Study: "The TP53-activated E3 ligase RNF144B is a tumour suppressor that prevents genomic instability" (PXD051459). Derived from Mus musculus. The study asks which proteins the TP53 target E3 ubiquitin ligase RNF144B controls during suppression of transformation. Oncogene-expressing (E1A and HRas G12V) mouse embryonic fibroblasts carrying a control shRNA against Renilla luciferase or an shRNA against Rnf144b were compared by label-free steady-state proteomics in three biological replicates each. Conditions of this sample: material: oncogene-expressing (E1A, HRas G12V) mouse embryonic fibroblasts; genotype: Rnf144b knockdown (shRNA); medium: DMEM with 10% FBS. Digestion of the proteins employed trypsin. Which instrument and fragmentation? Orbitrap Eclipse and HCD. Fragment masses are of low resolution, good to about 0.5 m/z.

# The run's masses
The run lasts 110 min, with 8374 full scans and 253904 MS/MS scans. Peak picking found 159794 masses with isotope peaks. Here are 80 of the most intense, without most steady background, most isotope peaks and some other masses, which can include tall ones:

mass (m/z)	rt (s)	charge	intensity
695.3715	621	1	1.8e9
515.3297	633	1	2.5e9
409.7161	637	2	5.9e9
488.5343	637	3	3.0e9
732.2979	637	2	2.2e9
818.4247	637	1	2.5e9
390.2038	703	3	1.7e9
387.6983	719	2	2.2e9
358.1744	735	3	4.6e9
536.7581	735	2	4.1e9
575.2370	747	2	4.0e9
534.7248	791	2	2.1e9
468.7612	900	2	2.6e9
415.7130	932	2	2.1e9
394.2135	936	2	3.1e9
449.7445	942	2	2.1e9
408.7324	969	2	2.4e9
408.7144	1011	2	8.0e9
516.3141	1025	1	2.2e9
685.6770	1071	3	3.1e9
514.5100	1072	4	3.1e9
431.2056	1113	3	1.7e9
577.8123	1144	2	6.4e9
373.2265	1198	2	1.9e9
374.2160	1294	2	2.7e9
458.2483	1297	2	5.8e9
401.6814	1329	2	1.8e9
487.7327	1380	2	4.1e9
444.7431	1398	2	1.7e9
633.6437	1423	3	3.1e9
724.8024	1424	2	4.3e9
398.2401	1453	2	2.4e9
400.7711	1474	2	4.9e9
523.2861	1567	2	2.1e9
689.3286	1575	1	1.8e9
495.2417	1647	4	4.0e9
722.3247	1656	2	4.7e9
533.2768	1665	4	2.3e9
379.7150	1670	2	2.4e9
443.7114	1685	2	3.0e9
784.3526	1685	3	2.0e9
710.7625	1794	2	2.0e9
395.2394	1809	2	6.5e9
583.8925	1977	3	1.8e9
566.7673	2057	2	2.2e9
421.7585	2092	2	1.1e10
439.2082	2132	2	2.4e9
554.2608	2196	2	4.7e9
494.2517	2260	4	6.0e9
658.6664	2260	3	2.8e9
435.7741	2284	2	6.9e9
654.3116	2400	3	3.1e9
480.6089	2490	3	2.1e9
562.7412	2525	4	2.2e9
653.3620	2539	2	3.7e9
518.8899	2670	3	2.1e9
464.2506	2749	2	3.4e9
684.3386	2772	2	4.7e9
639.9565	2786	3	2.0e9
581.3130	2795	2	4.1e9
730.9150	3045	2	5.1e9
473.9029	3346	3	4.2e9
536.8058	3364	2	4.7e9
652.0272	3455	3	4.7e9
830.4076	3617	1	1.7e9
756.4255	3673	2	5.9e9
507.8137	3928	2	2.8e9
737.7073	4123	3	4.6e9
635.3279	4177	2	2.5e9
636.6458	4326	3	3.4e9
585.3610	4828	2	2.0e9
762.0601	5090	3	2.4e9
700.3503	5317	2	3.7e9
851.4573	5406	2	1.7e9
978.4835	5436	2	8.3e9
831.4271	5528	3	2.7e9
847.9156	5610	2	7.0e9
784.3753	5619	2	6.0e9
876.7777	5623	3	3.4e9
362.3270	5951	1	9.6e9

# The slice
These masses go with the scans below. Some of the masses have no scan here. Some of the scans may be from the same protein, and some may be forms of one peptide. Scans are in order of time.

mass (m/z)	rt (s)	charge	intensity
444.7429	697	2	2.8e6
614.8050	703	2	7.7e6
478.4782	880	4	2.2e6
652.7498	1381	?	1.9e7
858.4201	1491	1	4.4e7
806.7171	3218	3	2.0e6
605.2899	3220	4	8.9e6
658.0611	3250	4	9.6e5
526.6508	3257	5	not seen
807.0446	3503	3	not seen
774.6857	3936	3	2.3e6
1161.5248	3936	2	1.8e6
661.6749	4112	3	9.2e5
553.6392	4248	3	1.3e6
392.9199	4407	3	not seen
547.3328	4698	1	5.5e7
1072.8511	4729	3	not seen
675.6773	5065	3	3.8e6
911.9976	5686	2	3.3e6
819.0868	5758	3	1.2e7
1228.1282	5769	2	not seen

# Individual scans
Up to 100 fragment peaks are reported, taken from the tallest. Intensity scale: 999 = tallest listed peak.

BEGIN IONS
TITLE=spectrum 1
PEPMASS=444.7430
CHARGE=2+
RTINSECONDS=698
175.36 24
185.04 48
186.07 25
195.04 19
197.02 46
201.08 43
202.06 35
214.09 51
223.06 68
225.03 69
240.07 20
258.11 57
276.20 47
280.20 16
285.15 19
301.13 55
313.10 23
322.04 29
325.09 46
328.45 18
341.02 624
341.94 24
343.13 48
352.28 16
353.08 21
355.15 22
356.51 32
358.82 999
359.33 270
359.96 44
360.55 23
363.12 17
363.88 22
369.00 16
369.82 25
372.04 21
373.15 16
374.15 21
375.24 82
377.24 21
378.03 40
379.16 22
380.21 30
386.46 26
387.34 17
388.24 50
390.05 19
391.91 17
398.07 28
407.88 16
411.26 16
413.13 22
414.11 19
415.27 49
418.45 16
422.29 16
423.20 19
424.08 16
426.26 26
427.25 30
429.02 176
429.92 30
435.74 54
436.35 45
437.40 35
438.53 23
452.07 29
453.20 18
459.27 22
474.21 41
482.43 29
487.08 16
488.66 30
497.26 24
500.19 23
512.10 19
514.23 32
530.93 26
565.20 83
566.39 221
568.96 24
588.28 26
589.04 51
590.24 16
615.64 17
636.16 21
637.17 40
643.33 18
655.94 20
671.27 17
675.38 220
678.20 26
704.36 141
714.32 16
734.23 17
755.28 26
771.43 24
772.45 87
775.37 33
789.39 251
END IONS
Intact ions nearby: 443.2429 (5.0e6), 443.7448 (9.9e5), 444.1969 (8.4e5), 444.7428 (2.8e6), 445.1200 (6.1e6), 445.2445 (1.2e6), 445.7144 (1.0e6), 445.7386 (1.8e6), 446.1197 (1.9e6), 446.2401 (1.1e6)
Peaks accounted for: {"276.20": "y2", "375.24": "y3", "474.21": "y4", "588.28": "y5", "675.38": "y6", "789.39": "y7", "214.09": "b2", "301.13": "b3", "415.27": "b4", "514.23": "b5", "258.11": "y2-H2O", "771.43": "y7-H2O", "772.45": "y7-NH3", "197.02": "b2-NH3", "497.26": "b5-NH3"}
Sequence: VNSNVVEK 99%
Protein: Activating transcription factor 7-interacting protein 1 (Atf7ip, Q7TT18)

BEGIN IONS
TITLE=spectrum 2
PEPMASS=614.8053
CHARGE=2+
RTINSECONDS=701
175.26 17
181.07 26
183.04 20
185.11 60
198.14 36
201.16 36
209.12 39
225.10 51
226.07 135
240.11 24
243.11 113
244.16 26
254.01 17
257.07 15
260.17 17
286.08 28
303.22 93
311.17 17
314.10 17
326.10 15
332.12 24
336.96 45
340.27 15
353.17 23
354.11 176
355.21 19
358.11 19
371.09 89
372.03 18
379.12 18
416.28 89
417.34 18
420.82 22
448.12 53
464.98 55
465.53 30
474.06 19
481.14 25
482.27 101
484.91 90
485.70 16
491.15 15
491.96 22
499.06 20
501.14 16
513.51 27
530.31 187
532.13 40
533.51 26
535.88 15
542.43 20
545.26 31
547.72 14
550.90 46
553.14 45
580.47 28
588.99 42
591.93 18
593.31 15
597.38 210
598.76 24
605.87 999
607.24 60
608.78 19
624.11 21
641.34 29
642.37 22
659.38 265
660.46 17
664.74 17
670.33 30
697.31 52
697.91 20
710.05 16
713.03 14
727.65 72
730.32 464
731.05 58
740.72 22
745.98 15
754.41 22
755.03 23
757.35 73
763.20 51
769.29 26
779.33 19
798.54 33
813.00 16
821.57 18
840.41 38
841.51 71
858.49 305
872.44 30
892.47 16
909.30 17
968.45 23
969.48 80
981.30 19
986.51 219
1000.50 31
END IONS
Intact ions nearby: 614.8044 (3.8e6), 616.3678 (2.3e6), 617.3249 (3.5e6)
Peaks accounted for: {"303.22": "y2", "416.28": "y3", "530.31": "y4", "659.38": "y5", "730.32": "y6", "858.49": "y7", "986.51": "y8", "243.11": "b2", "371.09": "b3", "641.34": "y5-H2O", "840.41": "y7-H2O", "841.51": "y7-NH3", "968.45": "y8-H2O", "969.48": "y8-NH3", "484.91": "y8-H2O 2+", "225.10": "b2-H2O", "226.07": "b2-NH3", "353.17": "b3-H2O", "354.11": "b3-NH3", "481.14": "b4-H2O", "482.27": "b4-NH3", "605.87": "p-H2O 2+", "355.21": "b3-NH3 isotope", "372.03": "b3 isotope", "417.34": "y3 isotope", "660.46": "y5 isotope"}
Sequence: QNQQAENLQR 99%
Protein: Suppressor of SWI4 1 homolog (Ppan, Q91YU8)

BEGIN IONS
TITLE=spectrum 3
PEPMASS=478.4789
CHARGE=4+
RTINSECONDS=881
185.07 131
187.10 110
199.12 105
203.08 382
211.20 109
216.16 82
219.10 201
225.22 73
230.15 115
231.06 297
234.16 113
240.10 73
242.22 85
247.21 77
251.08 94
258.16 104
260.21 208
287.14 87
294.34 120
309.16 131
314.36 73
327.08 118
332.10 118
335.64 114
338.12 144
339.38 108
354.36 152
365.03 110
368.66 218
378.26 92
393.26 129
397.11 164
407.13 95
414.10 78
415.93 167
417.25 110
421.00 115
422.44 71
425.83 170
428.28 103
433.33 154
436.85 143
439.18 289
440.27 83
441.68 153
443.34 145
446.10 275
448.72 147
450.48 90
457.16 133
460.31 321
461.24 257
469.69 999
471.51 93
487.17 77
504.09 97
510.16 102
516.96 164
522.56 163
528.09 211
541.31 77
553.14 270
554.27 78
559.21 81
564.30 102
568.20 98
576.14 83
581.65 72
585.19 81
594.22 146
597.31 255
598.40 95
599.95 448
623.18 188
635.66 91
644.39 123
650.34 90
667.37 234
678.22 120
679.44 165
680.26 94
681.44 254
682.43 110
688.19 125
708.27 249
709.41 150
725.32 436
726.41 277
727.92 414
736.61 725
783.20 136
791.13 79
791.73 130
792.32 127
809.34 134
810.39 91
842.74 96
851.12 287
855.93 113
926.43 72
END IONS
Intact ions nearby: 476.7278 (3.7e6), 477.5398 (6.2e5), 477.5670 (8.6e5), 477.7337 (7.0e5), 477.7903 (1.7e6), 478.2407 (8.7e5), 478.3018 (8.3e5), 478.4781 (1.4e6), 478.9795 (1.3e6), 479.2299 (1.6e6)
Peaks accounted for: {"338.12": "y2", "439.18": "y3", "553.14": "y4", "667.37": "y5", "926.43": "y7", "644.39": "y10 2+", "851.12": "y14 2+", "599.95": "y15 3+", "211.20": "b2", "736.61": "y12 2+ or b13 2+", "554.27": "y4 isotope"}
Sequence: LPTQPSHSHC(cam)VNNTYR 99%
Protein: Kelch-like protein 22 (Klhl22, Q99JN2)

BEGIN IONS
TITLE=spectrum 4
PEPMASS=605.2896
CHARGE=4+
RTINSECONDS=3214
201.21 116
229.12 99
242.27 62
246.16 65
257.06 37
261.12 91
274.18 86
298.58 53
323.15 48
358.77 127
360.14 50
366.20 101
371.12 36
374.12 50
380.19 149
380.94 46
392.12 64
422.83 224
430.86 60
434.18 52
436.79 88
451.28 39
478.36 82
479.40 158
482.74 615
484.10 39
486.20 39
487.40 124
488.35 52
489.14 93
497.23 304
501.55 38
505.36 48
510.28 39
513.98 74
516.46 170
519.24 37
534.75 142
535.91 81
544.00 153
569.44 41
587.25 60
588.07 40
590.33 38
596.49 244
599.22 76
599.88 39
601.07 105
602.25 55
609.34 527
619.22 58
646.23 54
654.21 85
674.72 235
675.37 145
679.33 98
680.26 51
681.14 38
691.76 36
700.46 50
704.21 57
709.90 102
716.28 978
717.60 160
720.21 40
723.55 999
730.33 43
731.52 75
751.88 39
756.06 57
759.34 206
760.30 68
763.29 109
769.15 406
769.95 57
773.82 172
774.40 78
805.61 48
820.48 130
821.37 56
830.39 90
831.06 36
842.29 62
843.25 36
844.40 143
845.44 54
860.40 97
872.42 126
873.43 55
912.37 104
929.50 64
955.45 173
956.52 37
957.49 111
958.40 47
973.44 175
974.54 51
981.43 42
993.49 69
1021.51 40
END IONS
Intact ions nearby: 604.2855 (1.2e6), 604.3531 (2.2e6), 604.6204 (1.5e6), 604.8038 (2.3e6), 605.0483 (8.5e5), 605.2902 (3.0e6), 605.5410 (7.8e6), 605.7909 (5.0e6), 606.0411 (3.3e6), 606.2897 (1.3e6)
Peaks accounted for: {"434.18": "y4", "619.22": "y6", "716.28": "y7", "358.77": "y7 2+", "844.40": "y8", "422.83": "y8 2+", "957.49": "y9", "479.40": "y9 2+", "544.00": "y10 2+", "609.34": "y11 2+", "674.72": "y12 2+", "723.55": "y13 2+", "482.74": "y13 3+", "773.82": "y14 2+", "516.46": "y14 3+", "830.39": "y15 2+", "654.21": "y17 3+", "769.15": "y20 3+", "274.18": "b2", "759.34": "b6", "380.19": "b6 2+", "872.42": "b7", "436.79": "b7 2+", "973.44": "b8", "487.40": "b8 2+", "1021.51": "b18 2+", "360.14": "y3-NH3", "955.45": "b8-H2O", "246.16": "a2", "760.30": "b6 isotope", "845.44": "y8 isotope", "873.43": "b7 isotope", "958.40": "y9 isotope", "974.54": "b8 isotope"}
Sequence: IC(cam)ANHYITPMMELKPNAGSDR 99%
Protein: Ran-specific GTPase-activating protein (Ranbp1, P34022)

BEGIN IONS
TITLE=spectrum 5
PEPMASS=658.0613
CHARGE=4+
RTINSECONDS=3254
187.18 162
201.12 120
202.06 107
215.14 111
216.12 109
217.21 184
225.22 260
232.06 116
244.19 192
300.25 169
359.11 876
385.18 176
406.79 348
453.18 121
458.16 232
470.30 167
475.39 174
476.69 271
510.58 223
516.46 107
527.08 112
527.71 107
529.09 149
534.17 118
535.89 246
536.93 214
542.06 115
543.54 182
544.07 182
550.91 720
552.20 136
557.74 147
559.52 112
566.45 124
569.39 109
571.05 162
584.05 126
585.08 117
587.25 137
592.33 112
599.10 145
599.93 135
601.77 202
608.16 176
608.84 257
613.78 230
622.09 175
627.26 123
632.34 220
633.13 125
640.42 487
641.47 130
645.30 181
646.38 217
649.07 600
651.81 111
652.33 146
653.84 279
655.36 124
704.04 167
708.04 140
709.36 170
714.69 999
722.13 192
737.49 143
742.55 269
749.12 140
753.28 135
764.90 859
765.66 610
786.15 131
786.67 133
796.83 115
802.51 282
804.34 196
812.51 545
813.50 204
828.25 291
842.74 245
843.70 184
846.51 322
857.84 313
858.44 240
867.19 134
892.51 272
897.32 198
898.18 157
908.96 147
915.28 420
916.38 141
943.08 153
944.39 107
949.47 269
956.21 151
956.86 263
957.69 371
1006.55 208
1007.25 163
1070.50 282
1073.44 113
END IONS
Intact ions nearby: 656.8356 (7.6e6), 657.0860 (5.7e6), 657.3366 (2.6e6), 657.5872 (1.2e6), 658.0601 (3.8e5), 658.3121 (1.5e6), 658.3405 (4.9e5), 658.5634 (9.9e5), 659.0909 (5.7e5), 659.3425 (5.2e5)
Peaks accounted for: {"587.25": "y5", "812.51": "y7", "406.79": "y7 2+", "949.47": "y8", "714.69": "y12 2+", "764.90": "y13 2+", "857.84": "y14 2+", "225.22": "b2", "385.18": "b3", "599.10": "b5", "828.25": "b7", "915.28": "b8", "708.04": "b12 2+", "957.69": "b16 2+", "897.32": "b8-H2O", "1073.44": "y18 2+ or a9", "813.50": "y7 isotope", "916.38": "b8 isotope"}
Sequence: SHC(cam)VDDNSWTLVEHHPQLGLER 99%
Protein: Growth factor receptor-bound protein 10 (Grb10, Q60760)

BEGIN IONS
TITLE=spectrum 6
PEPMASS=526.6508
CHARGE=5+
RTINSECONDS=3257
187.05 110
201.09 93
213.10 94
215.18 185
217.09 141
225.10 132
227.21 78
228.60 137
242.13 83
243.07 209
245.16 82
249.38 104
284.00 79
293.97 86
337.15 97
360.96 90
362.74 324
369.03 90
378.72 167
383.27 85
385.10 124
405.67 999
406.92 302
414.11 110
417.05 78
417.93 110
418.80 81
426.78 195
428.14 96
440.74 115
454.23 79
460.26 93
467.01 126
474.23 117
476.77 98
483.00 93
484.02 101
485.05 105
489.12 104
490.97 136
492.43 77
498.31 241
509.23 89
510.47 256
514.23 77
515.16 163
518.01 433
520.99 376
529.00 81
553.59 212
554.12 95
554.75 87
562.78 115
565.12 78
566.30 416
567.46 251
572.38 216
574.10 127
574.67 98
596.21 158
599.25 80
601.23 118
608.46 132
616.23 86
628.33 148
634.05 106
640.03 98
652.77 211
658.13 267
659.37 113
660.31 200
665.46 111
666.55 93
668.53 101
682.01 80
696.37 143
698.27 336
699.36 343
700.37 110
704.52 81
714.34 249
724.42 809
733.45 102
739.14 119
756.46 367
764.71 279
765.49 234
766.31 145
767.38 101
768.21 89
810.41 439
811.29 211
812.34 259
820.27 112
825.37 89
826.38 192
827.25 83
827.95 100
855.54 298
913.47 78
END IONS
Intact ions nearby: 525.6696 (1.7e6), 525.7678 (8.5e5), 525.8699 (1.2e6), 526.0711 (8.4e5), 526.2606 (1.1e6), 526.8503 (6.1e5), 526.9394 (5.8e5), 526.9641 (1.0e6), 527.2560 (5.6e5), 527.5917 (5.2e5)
Same neutral mass as scan 5, at another charge and at about the same time. Shared peaks include that scan's b2, b3, b5 and y7.
Peaks accounted for: {"417.05": "y3", "474.23": "y4", "812.34": "y7", "225.10": "b2", "385.10": "b3", "599.25": "b5", "658.13": "y11 2+ or b11 2+", "714.34": "b6 or y12 2+"}
Sequence: SHC(cam)VDDNSWTLVEHHPQLGLER 99%
Protein: Growth factor receptor-bound protein 10 (Grb10, Q60760)

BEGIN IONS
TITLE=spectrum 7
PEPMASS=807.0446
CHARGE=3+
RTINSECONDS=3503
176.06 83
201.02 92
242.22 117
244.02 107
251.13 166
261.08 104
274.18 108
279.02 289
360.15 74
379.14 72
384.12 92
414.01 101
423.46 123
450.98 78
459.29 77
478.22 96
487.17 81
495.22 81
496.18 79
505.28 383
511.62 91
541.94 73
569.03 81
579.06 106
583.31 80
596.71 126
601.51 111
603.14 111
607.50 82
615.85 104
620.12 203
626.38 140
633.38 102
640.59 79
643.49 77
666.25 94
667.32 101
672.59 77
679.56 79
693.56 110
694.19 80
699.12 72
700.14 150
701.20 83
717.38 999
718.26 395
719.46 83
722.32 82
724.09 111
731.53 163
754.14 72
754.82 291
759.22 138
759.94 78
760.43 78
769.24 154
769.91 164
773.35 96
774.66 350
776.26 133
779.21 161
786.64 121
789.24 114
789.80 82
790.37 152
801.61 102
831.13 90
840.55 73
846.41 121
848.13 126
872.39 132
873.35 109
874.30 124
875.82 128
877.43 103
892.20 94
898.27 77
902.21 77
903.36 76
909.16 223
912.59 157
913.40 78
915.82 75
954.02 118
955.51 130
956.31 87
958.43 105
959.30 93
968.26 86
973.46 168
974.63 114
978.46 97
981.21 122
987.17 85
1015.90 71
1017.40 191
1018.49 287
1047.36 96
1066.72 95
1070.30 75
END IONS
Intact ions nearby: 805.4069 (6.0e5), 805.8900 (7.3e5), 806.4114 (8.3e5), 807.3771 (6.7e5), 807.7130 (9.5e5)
Relative to scan 4, the neutral mass is about 0.98 Da heavier. Recurring here: that scan's b2, b6, b7 and b8.
Peaks accounted for: {"505.28": "y5", "620.12": "y6", "717.38": "y7", "958.43": "y9", "724.09": "y13 2+", "774.66": "y14 2+", "831.13": "y15 2+", "912.59": "y16 2+", "981.21": "y17 2+", "274.18": "b2", "459.29": "b4", "759.22": "b6", "872.39": "b7", "973.46": "b8", "731.53": "b12 2+", "360.15": "y3-NH3", "718.26": "y7 isotope", "974.63": "b8 isotope"}
Sequence: IC(cam)ANHYITPMMELKPN(deam)AGSDR 98%
Protein: Ran-specific GTPase-activating protein (Ranbp1, P34022)

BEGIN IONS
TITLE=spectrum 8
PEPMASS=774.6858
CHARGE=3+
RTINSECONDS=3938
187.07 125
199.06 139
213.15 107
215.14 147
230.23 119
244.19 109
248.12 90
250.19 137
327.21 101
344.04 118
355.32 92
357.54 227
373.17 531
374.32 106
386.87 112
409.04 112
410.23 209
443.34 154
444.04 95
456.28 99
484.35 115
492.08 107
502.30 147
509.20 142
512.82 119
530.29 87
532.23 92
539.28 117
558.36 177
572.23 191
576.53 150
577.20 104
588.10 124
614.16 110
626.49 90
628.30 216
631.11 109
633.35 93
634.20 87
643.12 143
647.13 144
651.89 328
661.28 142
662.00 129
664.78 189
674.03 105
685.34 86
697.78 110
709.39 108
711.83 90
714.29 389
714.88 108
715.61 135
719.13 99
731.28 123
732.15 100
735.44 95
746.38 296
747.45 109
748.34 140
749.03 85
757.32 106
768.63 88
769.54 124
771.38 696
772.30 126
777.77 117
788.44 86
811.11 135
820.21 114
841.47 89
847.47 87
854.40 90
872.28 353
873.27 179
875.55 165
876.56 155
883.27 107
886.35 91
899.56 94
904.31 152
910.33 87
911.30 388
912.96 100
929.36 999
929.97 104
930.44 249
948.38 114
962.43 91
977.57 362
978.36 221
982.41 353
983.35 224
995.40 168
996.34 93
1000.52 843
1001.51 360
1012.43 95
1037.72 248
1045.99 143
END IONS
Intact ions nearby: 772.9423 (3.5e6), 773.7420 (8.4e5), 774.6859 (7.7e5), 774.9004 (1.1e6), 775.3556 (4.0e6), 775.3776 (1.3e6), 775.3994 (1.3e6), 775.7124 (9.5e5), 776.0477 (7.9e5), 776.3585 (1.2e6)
Peaks accounted for: {"373.17": "y3", "502.30": "y4", "714.29": "y6", "771.38": "y7", "872.28": "y8", "929.36": "y9", "1000.52": "y10", "215.14": "b2", "633.35": "b6", "746.38": "b7", "962.43": "b9", "662.00": "b12 2+", "911.30": "b18 2+", "854.40": "y8-H2O", "982.41": "y10-H2O", "187.07": "a2 or y3 2+", "374.32": "y3 isotope", "747.45": "b7 isotope", "772.30": "y7 isotope", "873.27": "y8 isotope", "983.35": "y10-H2O isotope", "1001.51": "y10 isotope"}
Sequence: VDPTYGLESSC(cam)IAGTGPDEPEK 99%
Protein: SWI/SNF complex subunit SMARCC1 (Smarcc1, P97496)

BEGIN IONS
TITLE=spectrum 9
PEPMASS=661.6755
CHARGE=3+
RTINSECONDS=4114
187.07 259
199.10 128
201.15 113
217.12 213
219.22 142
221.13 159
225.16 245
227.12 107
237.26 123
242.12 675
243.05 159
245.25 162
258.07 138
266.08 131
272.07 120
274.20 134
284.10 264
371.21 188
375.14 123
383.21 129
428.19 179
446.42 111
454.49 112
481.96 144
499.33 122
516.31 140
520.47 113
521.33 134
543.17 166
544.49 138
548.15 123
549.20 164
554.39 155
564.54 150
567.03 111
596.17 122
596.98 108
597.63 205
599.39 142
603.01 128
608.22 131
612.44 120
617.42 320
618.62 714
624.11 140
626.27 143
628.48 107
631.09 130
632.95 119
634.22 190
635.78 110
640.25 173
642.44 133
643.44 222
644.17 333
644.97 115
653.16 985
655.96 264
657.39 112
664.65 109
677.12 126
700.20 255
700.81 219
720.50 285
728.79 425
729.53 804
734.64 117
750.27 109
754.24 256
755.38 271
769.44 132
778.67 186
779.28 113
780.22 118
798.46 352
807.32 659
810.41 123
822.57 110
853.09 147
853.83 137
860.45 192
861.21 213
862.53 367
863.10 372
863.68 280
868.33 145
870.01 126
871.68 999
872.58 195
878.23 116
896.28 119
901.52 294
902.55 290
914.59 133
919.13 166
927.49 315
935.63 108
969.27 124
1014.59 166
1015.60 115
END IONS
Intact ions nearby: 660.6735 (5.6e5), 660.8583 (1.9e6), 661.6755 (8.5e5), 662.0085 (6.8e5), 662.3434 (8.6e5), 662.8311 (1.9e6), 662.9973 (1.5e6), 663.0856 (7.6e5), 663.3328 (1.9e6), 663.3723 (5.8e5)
Peaks accounted for: {"284.10": "y2", "383.21": "y3", "617.42": "y5", "901.52": "y7", "1014.59": "y8", "643.44": "y11 2+", "728.79": "y13 2+", "778.67": "y14 2+", "807.32": "y15 2+", "871.68": "y16 2+", "935.63": "y17 2+", "242.12": "b2", "371.21": "b3", "428.19": "b4", "755.38": "b8", "919.13": "b17 2+", "1015.60": "y8 isotope"}
Sequence: IQEGVGNGN(deam)VLFHSFVHK 50%; IQEGVGN(deam)GNVLFHSFVHK 45%
Protein: Suppressor of SWI4 1 homolog (Ppan, Q91YU8)

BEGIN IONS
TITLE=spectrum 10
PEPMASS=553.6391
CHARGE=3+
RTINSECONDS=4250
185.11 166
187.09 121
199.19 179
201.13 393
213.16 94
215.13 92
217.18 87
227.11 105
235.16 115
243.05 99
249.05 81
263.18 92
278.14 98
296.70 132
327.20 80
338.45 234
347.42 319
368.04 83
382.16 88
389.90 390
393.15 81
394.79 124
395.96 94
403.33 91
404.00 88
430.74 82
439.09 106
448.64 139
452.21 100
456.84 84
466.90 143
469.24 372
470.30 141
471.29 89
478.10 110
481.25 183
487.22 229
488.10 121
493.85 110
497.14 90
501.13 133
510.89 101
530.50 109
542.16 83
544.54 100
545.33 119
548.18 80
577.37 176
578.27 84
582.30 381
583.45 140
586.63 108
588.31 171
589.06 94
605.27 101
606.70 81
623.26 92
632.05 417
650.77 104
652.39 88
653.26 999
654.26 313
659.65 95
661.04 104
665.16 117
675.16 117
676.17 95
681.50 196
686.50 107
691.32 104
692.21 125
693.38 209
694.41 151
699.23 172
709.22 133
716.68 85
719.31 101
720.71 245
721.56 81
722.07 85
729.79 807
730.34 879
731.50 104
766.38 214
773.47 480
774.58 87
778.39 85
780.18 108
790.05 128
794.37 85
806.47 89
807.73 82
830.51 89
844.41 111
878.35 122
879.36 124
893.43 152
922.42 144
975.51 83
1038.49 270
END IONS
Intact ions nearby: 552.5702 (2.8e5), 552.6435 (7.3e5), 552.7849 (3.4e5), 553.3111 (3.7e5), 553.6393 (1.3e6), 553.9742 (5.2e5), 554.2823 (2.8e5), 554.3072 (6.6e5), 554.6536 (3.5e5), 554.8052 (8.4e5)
Peaks accounted for: {"469.24": "y3", "582.30": "y4", "653.26": "y5", "766.38": "y6", "1038.49": "y9", "588.31": "y10 2+", "632.05": "y11 2+", "681.50": "y12 2+", "730.34": "y13 2+", "773.47": "y14 2+", "201.13": "b2", "893.43": "b9", "452.21": "y3-NH3", "470.30": "y3 isotope", "583.45": "y4 isotope", "654.26": "y5 isotope"}
Sequence: LSPVSHGNTIALFFR 99%
Protein: Ribosome quality control complex subunit TCF25 (Tcf25, Q8R3L2)

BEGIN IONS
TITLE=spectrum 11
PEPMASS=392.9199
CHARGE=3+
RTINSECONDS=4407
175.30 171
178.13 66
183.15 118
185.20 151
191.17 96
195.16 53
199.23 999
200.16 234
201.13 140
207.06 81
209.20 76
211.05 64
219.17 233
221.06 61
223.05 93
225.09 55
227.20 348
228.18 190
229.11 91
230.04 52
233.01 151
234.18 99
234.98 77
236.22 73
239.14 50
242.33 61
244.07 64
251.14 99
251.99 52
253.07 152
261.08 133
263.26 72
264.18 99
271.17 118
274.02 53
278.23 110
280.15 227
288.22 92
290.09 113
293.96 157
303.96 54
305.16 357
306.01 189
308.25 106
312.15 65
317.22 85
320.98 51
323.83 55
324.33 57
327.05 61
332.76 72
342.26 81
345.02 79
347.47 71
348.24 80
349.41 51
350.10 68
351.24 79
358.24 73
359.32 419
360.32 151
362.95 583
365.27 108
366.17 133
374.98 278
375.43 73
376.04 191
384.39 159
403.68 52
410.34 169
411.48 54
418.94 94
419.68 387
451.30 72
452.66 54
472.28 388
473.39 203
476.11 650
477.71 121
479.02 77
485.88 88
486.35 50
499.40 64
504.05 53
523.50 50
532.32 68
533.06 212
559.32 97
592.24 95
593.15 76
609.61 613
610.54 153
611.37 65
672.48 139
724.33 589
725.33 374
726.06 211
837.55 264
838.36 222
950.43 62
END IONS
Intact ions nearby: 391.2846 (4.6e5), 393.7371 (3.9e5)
Peaks accounted for: {"175.30": "y1", "288.22": "y2", "359.32": "y3", "472.28": "y4", "609.61": "y5", "305.16": "y5 2+", "724.33": "y6", "362.95": "y6 2+", "837.55": "y7", "419.68": "y7 2+", "280.15": "y7 3+", "476.11": "y8 2+", "227.20": "b2", "342.26": "y3-NH3", "209.20": "b2-H2O", "199.23": "a2", "610.54": "y5 isotope"}
Sequence: LLLIDHLALR 99%
Protein: Ribosome quality control complex subunit TCF25 (Tcf25, Q8R3L2)

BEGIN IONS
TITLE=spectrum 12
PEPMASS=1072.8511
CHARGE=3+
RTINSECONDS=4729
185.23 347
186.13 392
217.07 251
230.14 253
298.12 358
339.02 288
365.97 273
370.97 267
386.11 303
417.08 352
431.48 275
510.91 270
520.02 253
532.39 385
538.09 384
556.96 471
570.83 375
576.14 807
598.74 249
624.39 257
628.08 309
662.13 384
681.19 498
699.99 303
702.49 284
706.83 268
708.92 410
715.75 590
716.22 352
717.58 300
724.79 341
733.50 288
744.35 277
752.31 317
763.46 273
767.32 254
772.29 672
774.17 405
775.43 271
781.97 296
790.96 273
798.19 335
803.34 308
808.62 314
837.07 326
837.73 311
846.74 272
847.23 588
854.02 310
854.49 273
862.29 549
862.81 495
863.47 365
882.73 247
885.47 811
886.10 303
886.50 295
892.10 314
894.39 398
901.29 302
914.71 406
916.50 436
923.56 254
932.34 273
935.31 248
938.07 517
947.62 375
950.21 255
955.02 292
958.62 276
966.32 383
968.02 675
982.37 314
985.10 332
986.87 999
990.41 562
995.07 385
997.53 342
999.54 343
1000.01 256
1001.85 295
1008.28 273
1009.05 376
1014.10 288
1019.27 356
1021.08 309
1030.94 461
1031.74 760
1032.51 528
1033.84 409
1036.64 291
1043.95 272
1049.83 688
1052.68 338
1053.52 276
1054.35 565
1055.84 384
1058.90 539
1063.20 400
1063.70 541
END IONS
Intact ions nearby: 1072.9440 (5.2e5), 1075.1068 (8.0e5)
Peaks accounted for: {"662.13": "y6", "862.29": "y8", "990.41": "y9", "985.10": "y18 2+", "1033.84": "y19 2+", "932.34": "y25 3+", "365.97": "b3", "538.09": "b5", "862.81": "b15 2+", "999.54": "b17 2+", "1063.70": "b19 2+", "520.02": "b9 2+ or b5-H2O"}
Sequence: DHLGDNRTELPLSLYLC(cam)AGTQAESAQSNR 99%
Protein: Glutamate-rich WD repeat-containing protein 1 (Grwd1, Q810D6)

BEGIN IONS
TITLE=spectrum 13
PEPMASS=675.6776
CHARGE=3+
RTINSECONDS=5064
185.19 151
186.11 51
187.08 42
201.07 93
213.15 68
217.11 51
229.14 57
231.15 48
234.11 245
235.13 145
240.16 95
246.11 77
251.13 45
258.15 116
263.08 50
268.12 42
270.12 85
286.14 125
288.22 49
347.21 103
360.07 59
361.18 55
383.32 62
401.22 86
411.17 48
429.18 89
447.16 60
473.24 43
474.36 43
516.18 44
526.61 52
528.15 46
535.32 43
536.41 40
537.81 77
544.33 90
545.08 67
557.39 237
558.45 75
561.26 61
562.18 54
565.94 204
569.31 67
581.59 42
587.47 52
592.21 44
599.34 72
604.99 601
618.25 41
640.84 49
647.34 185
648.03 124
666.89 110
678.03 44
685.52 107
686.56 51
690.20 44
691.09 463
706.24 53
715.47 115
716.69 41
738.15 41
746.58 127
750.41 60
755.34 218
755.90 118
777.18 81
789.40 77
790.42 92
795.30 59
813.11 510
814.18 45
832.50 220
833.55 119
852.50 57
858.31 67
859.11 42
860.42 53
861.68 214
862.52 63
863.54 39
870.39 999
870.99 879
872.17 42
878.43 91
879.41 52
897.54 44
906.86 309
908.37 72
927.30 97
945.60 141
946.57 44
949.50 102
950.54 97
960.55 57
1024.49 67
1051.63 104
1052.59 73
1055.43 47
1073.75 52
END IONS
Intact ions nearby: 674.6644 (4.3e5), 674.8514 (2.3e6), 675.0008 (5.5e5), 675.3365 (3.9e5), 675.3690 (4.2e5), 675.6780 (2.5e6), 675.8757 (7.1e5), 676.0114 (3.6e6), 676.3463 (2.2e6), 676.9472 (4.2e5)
Peaks accounted for: {"234.11": "y2", "347.21": "y3", "557.39": "y5", "685.52": "y6", "832.50": "y7", "945.60": "y8", "1073.75": "y9", "565.94": "y10 2+", "647.34": "y11 2+", "691.09": "y12 2+", "755.34": "y13 2+", "813.11": "y14 2+", "870.39": "y15 2+", "927.30": "y16 2+", "286.14": "b3", "401.22": "b4", "516.18": "b5", "217.11": "y2-NH3", "746.58": "y13-H2O 2+", "861.68": "y15-H2O 2+", "268.12": "b3-H2O", "258.15": "a3", "558.45": "y5 isotope", "686.56": "y6 isotope", "833.55": "y7 isotope", "946.57": "y8 isotope"}
Sequence: DGIDDESYGQIFKPIISK 99%
Protein: Histone deacetylase 2 (Hdac2, P70288)

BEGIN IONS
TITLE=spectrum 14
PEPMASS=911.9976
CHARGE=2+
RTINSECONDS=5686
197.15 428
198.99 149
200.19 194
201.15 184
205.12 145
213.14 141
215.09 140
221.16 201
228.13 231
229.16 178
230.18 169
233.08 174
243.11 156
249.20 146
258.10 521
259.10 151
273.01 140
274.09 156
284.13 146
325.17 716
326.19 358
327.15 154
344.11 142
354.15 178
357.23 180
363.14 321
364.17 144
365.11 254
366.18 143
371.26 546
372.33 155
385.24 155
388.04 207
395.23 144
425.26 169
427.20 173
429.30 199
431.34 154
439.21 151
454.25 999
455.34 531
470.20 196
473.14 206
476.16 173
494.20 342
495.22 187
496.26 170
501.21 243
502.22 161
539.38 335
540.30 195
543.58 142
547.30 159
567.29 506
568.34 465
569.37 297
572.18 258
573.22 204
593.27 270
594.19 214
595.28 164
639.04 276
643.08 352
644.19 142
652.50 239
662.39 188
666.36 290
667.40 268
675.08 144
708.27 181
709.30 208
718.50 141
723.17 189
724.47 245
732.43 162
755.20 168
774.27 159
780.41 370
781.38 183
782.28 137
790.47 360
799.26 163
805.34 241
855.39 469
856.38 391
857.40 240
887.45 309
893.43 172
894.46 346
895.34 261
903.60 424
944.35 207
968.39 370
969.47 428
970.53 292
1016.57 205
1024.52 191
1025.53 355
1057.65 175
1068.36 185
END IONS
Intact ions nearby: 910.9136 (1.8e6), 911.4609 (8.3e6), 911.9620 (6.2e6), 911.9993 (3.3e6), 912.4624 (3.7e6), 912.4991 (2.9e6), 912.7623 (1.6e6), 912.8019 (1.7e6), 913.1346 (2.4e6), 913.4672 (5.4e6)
Peaks accounted for: {"666.36": "y6", "780.41": "y8", "893.43": "y9", "1024.52": "y10", "249.20": "b2", "363.14": "b3", "476.16": "b4", "221.16": "a2"}
Sequence: TFNLPLLMLGGGGYTIR 90%
Protein: Histone deacetylase 2 (Hdac2, P70288)

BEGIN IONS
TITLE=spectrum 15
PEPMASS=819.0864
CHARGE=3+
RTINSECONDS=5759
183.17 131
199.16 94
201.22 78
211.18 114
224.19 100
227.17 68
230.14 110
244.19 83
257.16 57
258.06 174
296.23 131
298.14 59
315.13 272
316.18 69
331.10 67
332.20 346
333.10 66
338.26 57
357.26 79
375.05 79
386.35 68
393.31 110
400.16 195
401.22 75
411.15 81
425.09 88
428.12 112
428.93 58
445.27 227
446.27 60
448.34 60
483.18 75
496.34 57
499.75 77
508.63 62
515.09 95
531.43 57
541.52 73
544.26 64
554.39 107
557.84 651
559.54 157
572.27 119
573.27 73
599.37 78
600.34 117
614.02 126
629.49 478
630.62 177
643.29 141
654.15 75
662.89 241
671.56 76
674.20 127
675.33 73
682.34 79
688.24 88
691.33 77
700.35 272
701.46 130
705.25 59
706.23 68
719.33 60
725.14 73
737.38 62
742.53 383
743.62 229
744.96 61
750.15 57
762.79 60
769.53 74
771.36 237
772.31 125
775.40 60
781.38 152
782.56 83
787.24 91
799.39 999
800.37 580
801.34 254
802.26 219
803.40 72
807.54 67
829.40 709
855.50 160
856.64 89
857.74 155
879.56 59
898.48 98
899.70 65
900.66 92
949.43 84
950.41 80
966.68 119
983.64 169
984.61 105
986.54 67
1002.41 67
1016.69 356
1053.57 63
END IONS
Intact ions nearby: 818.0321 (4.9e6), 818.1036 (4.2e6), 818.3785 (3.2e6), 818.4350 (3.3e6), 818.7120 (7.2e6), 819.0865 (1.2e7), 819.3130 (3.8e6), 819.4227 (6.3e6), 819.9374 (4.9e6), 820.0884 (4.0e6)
Peaks accounted for: {"332.20": "y3", "445.27": "y4", "629.49": "y6", "742.53": "y7", "855.50": "y8", "983.64": "y9", "829.40": "y15 2+", "201.22": "b2", "338.26": "b3", "425.09": "b4", "572.27": "b5", "643.29": "b6", "700.35": "b7", "799.39": "b8", "400.16": "b8 2+", "614.02": "b12 2+", "857.74": "b16 2+", "949.43": "b18 2+", "257.16": "y2-H2O", "183.17": "b2-H2O", "682.34": "b7-H2O", "781.38": "b8-H2O", "315.13": "y3-NH3 or y6 2+", "771.36": "a8 or y14-H2O 2+", "446.27": "y4 isotope", "630.62": "y6 isotope", "701.46": "b7 isotope", "743.62": "y7 isotope", "782.56": "b8-H2O isotope", "800.37": "b8 isotope", "856.64": "y8 isotope", "984.61": "y9 isotope"}
Sequence: AEHSFAGVPC(cam)GIMDQLIALLGQK 99%
Protein: Galactokinase (Galk1, Q9R0N0)

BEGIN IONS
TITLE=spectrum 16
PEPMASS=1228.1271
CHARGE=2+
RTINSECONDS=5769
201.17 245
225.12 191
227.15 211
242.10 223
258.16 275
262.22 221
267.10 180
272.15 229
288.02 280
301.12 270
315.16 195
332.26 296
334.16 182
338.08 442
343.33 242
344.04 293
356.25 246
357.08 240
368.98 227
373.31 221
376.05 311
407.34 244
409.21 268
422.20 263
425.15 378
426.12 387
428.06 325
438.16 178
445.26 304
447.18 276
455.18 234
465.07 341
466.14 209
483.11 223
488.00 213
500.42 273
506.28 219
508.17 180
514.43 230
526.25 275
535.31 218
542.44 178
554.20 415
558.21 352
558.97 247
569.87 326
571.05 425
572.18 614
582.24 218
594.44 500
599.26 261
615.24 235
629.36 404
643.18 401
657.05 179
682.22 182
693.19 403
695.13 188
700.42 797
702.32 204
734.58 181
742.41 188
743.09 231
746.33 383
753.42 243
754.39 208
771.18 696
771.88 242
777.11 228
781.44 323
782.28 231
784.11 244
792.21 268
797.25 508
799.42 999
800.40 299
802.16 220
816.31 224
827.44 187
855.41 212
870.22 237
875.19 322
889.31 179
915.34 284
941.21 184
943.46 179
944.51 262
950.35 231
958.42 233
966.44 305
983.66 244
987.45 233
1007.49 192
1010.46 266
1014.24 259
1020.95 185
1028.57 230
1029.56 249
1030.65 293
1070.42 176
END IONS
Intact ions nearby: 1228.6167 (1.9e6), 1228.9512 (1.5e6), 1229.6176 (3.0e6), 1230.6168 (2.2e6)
Same neutral mass as scan 15, in a different charge state and at about the same time. Shared peaks include that scan's b6, b8, y3, y4, y6, y7, y8 and y9.
Peaks accounted for: {"332.26": "y3", "445.26": "y4", "558.21": "y5", "629.36": "y6", "742.41": "y7", "855.41": "y8", "983.66": "y9", "201.17": "b2", "338.08": "b3", "425.15": "b4", "572.18": "b5", "643.18": "b6", "799.42": "b8", "315.16": "y3-NH3", "554.20": "b5-H2O", "682.22": "b7-H2O", "700.42": "y13 2+ or b7", "800.40": "b8 isotope"}
Sequence: AEHSFAGVPC(cam)GIMDQLIALLGQK 99%
Protein: Galactokinase (Galk1, Q9R0N0)

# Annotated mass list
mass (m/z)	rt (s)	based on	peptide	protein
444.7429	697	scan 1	VNSNVVEK	Atf7ip
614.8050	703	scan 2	QNQQAENLQR	Ppan
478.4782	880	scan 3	LPTQPSHSHC(cam)VNNTYR	Klhl22
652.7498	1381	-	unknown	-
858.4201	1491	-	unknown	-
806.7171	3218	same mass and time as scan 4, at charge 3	IC(cam)ANHYITPMMELKPNAGSDR	Ranbp1
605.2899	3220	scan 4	IC(cam)ANHYITPMMELKPNAGSDR	Ranbp1
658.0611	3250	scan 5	SHC(cam)VDDNSWTLVEHHPQLGLER	Grb10
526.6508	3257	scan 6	SHC(cam)VDDNSWTLVEHHPQLGLER	Grb10
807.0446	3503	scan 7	IC(cam)ANHYITPMMELKPN(deam)AGSDR	Ranbp1
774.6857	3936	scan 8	VDPTYGLESSC(cam)IAGTGPDEPEK	Smarcc1
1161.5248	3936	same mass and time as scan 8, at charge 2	VDPTYGLESSC(cam)IAGTGPDEPEK	Smarcc1
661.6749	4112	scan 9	IQEGVGNGN(deam)VLFHSFVHK (site uncertain)	Ppan
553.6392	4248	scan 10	LSPVSHGNTIALFFR	Tcf25
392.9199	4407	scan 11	LLLIDHLALR	Tcf25
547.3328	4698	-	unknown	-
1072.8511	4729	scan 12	DHLGDNRTELPLSLYLC(cam)AGTQAESAQSNR	Grwd1
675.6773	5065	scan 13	DGIDDESYGQIFKPIISK	Hdac2
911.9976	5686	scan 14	TFNLPLLMLGGGGYTIR	Hdac2
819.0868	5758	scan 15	AEHSFAGVPC(cam)GIMDQLIALLGQK	Galk1
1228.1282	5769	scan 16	AEHSFAGVPC(cam)GIMDQLIALLGQK	Galk1

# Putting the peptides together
- Scans 2 and 9: 2 peptides of Suppressor of SWI4 1 homolog (Ppan, Q91YU8). These scans cover residues 286-303 and 326-335 of its 470 residues.
- Scans 10 and 11: 2 peptides of Ribosome quality control complex subunit TCF25 (Tcf25, Q8R3L2). These scans cover residues 383-392 and 601-615 of its 676 residues.
- Scans 13 and 14: 2 peptides of Histone deacetylase 2 (Hdac2, P70288). These scans cover residues 231-248 and 291-307 of its 488 residues.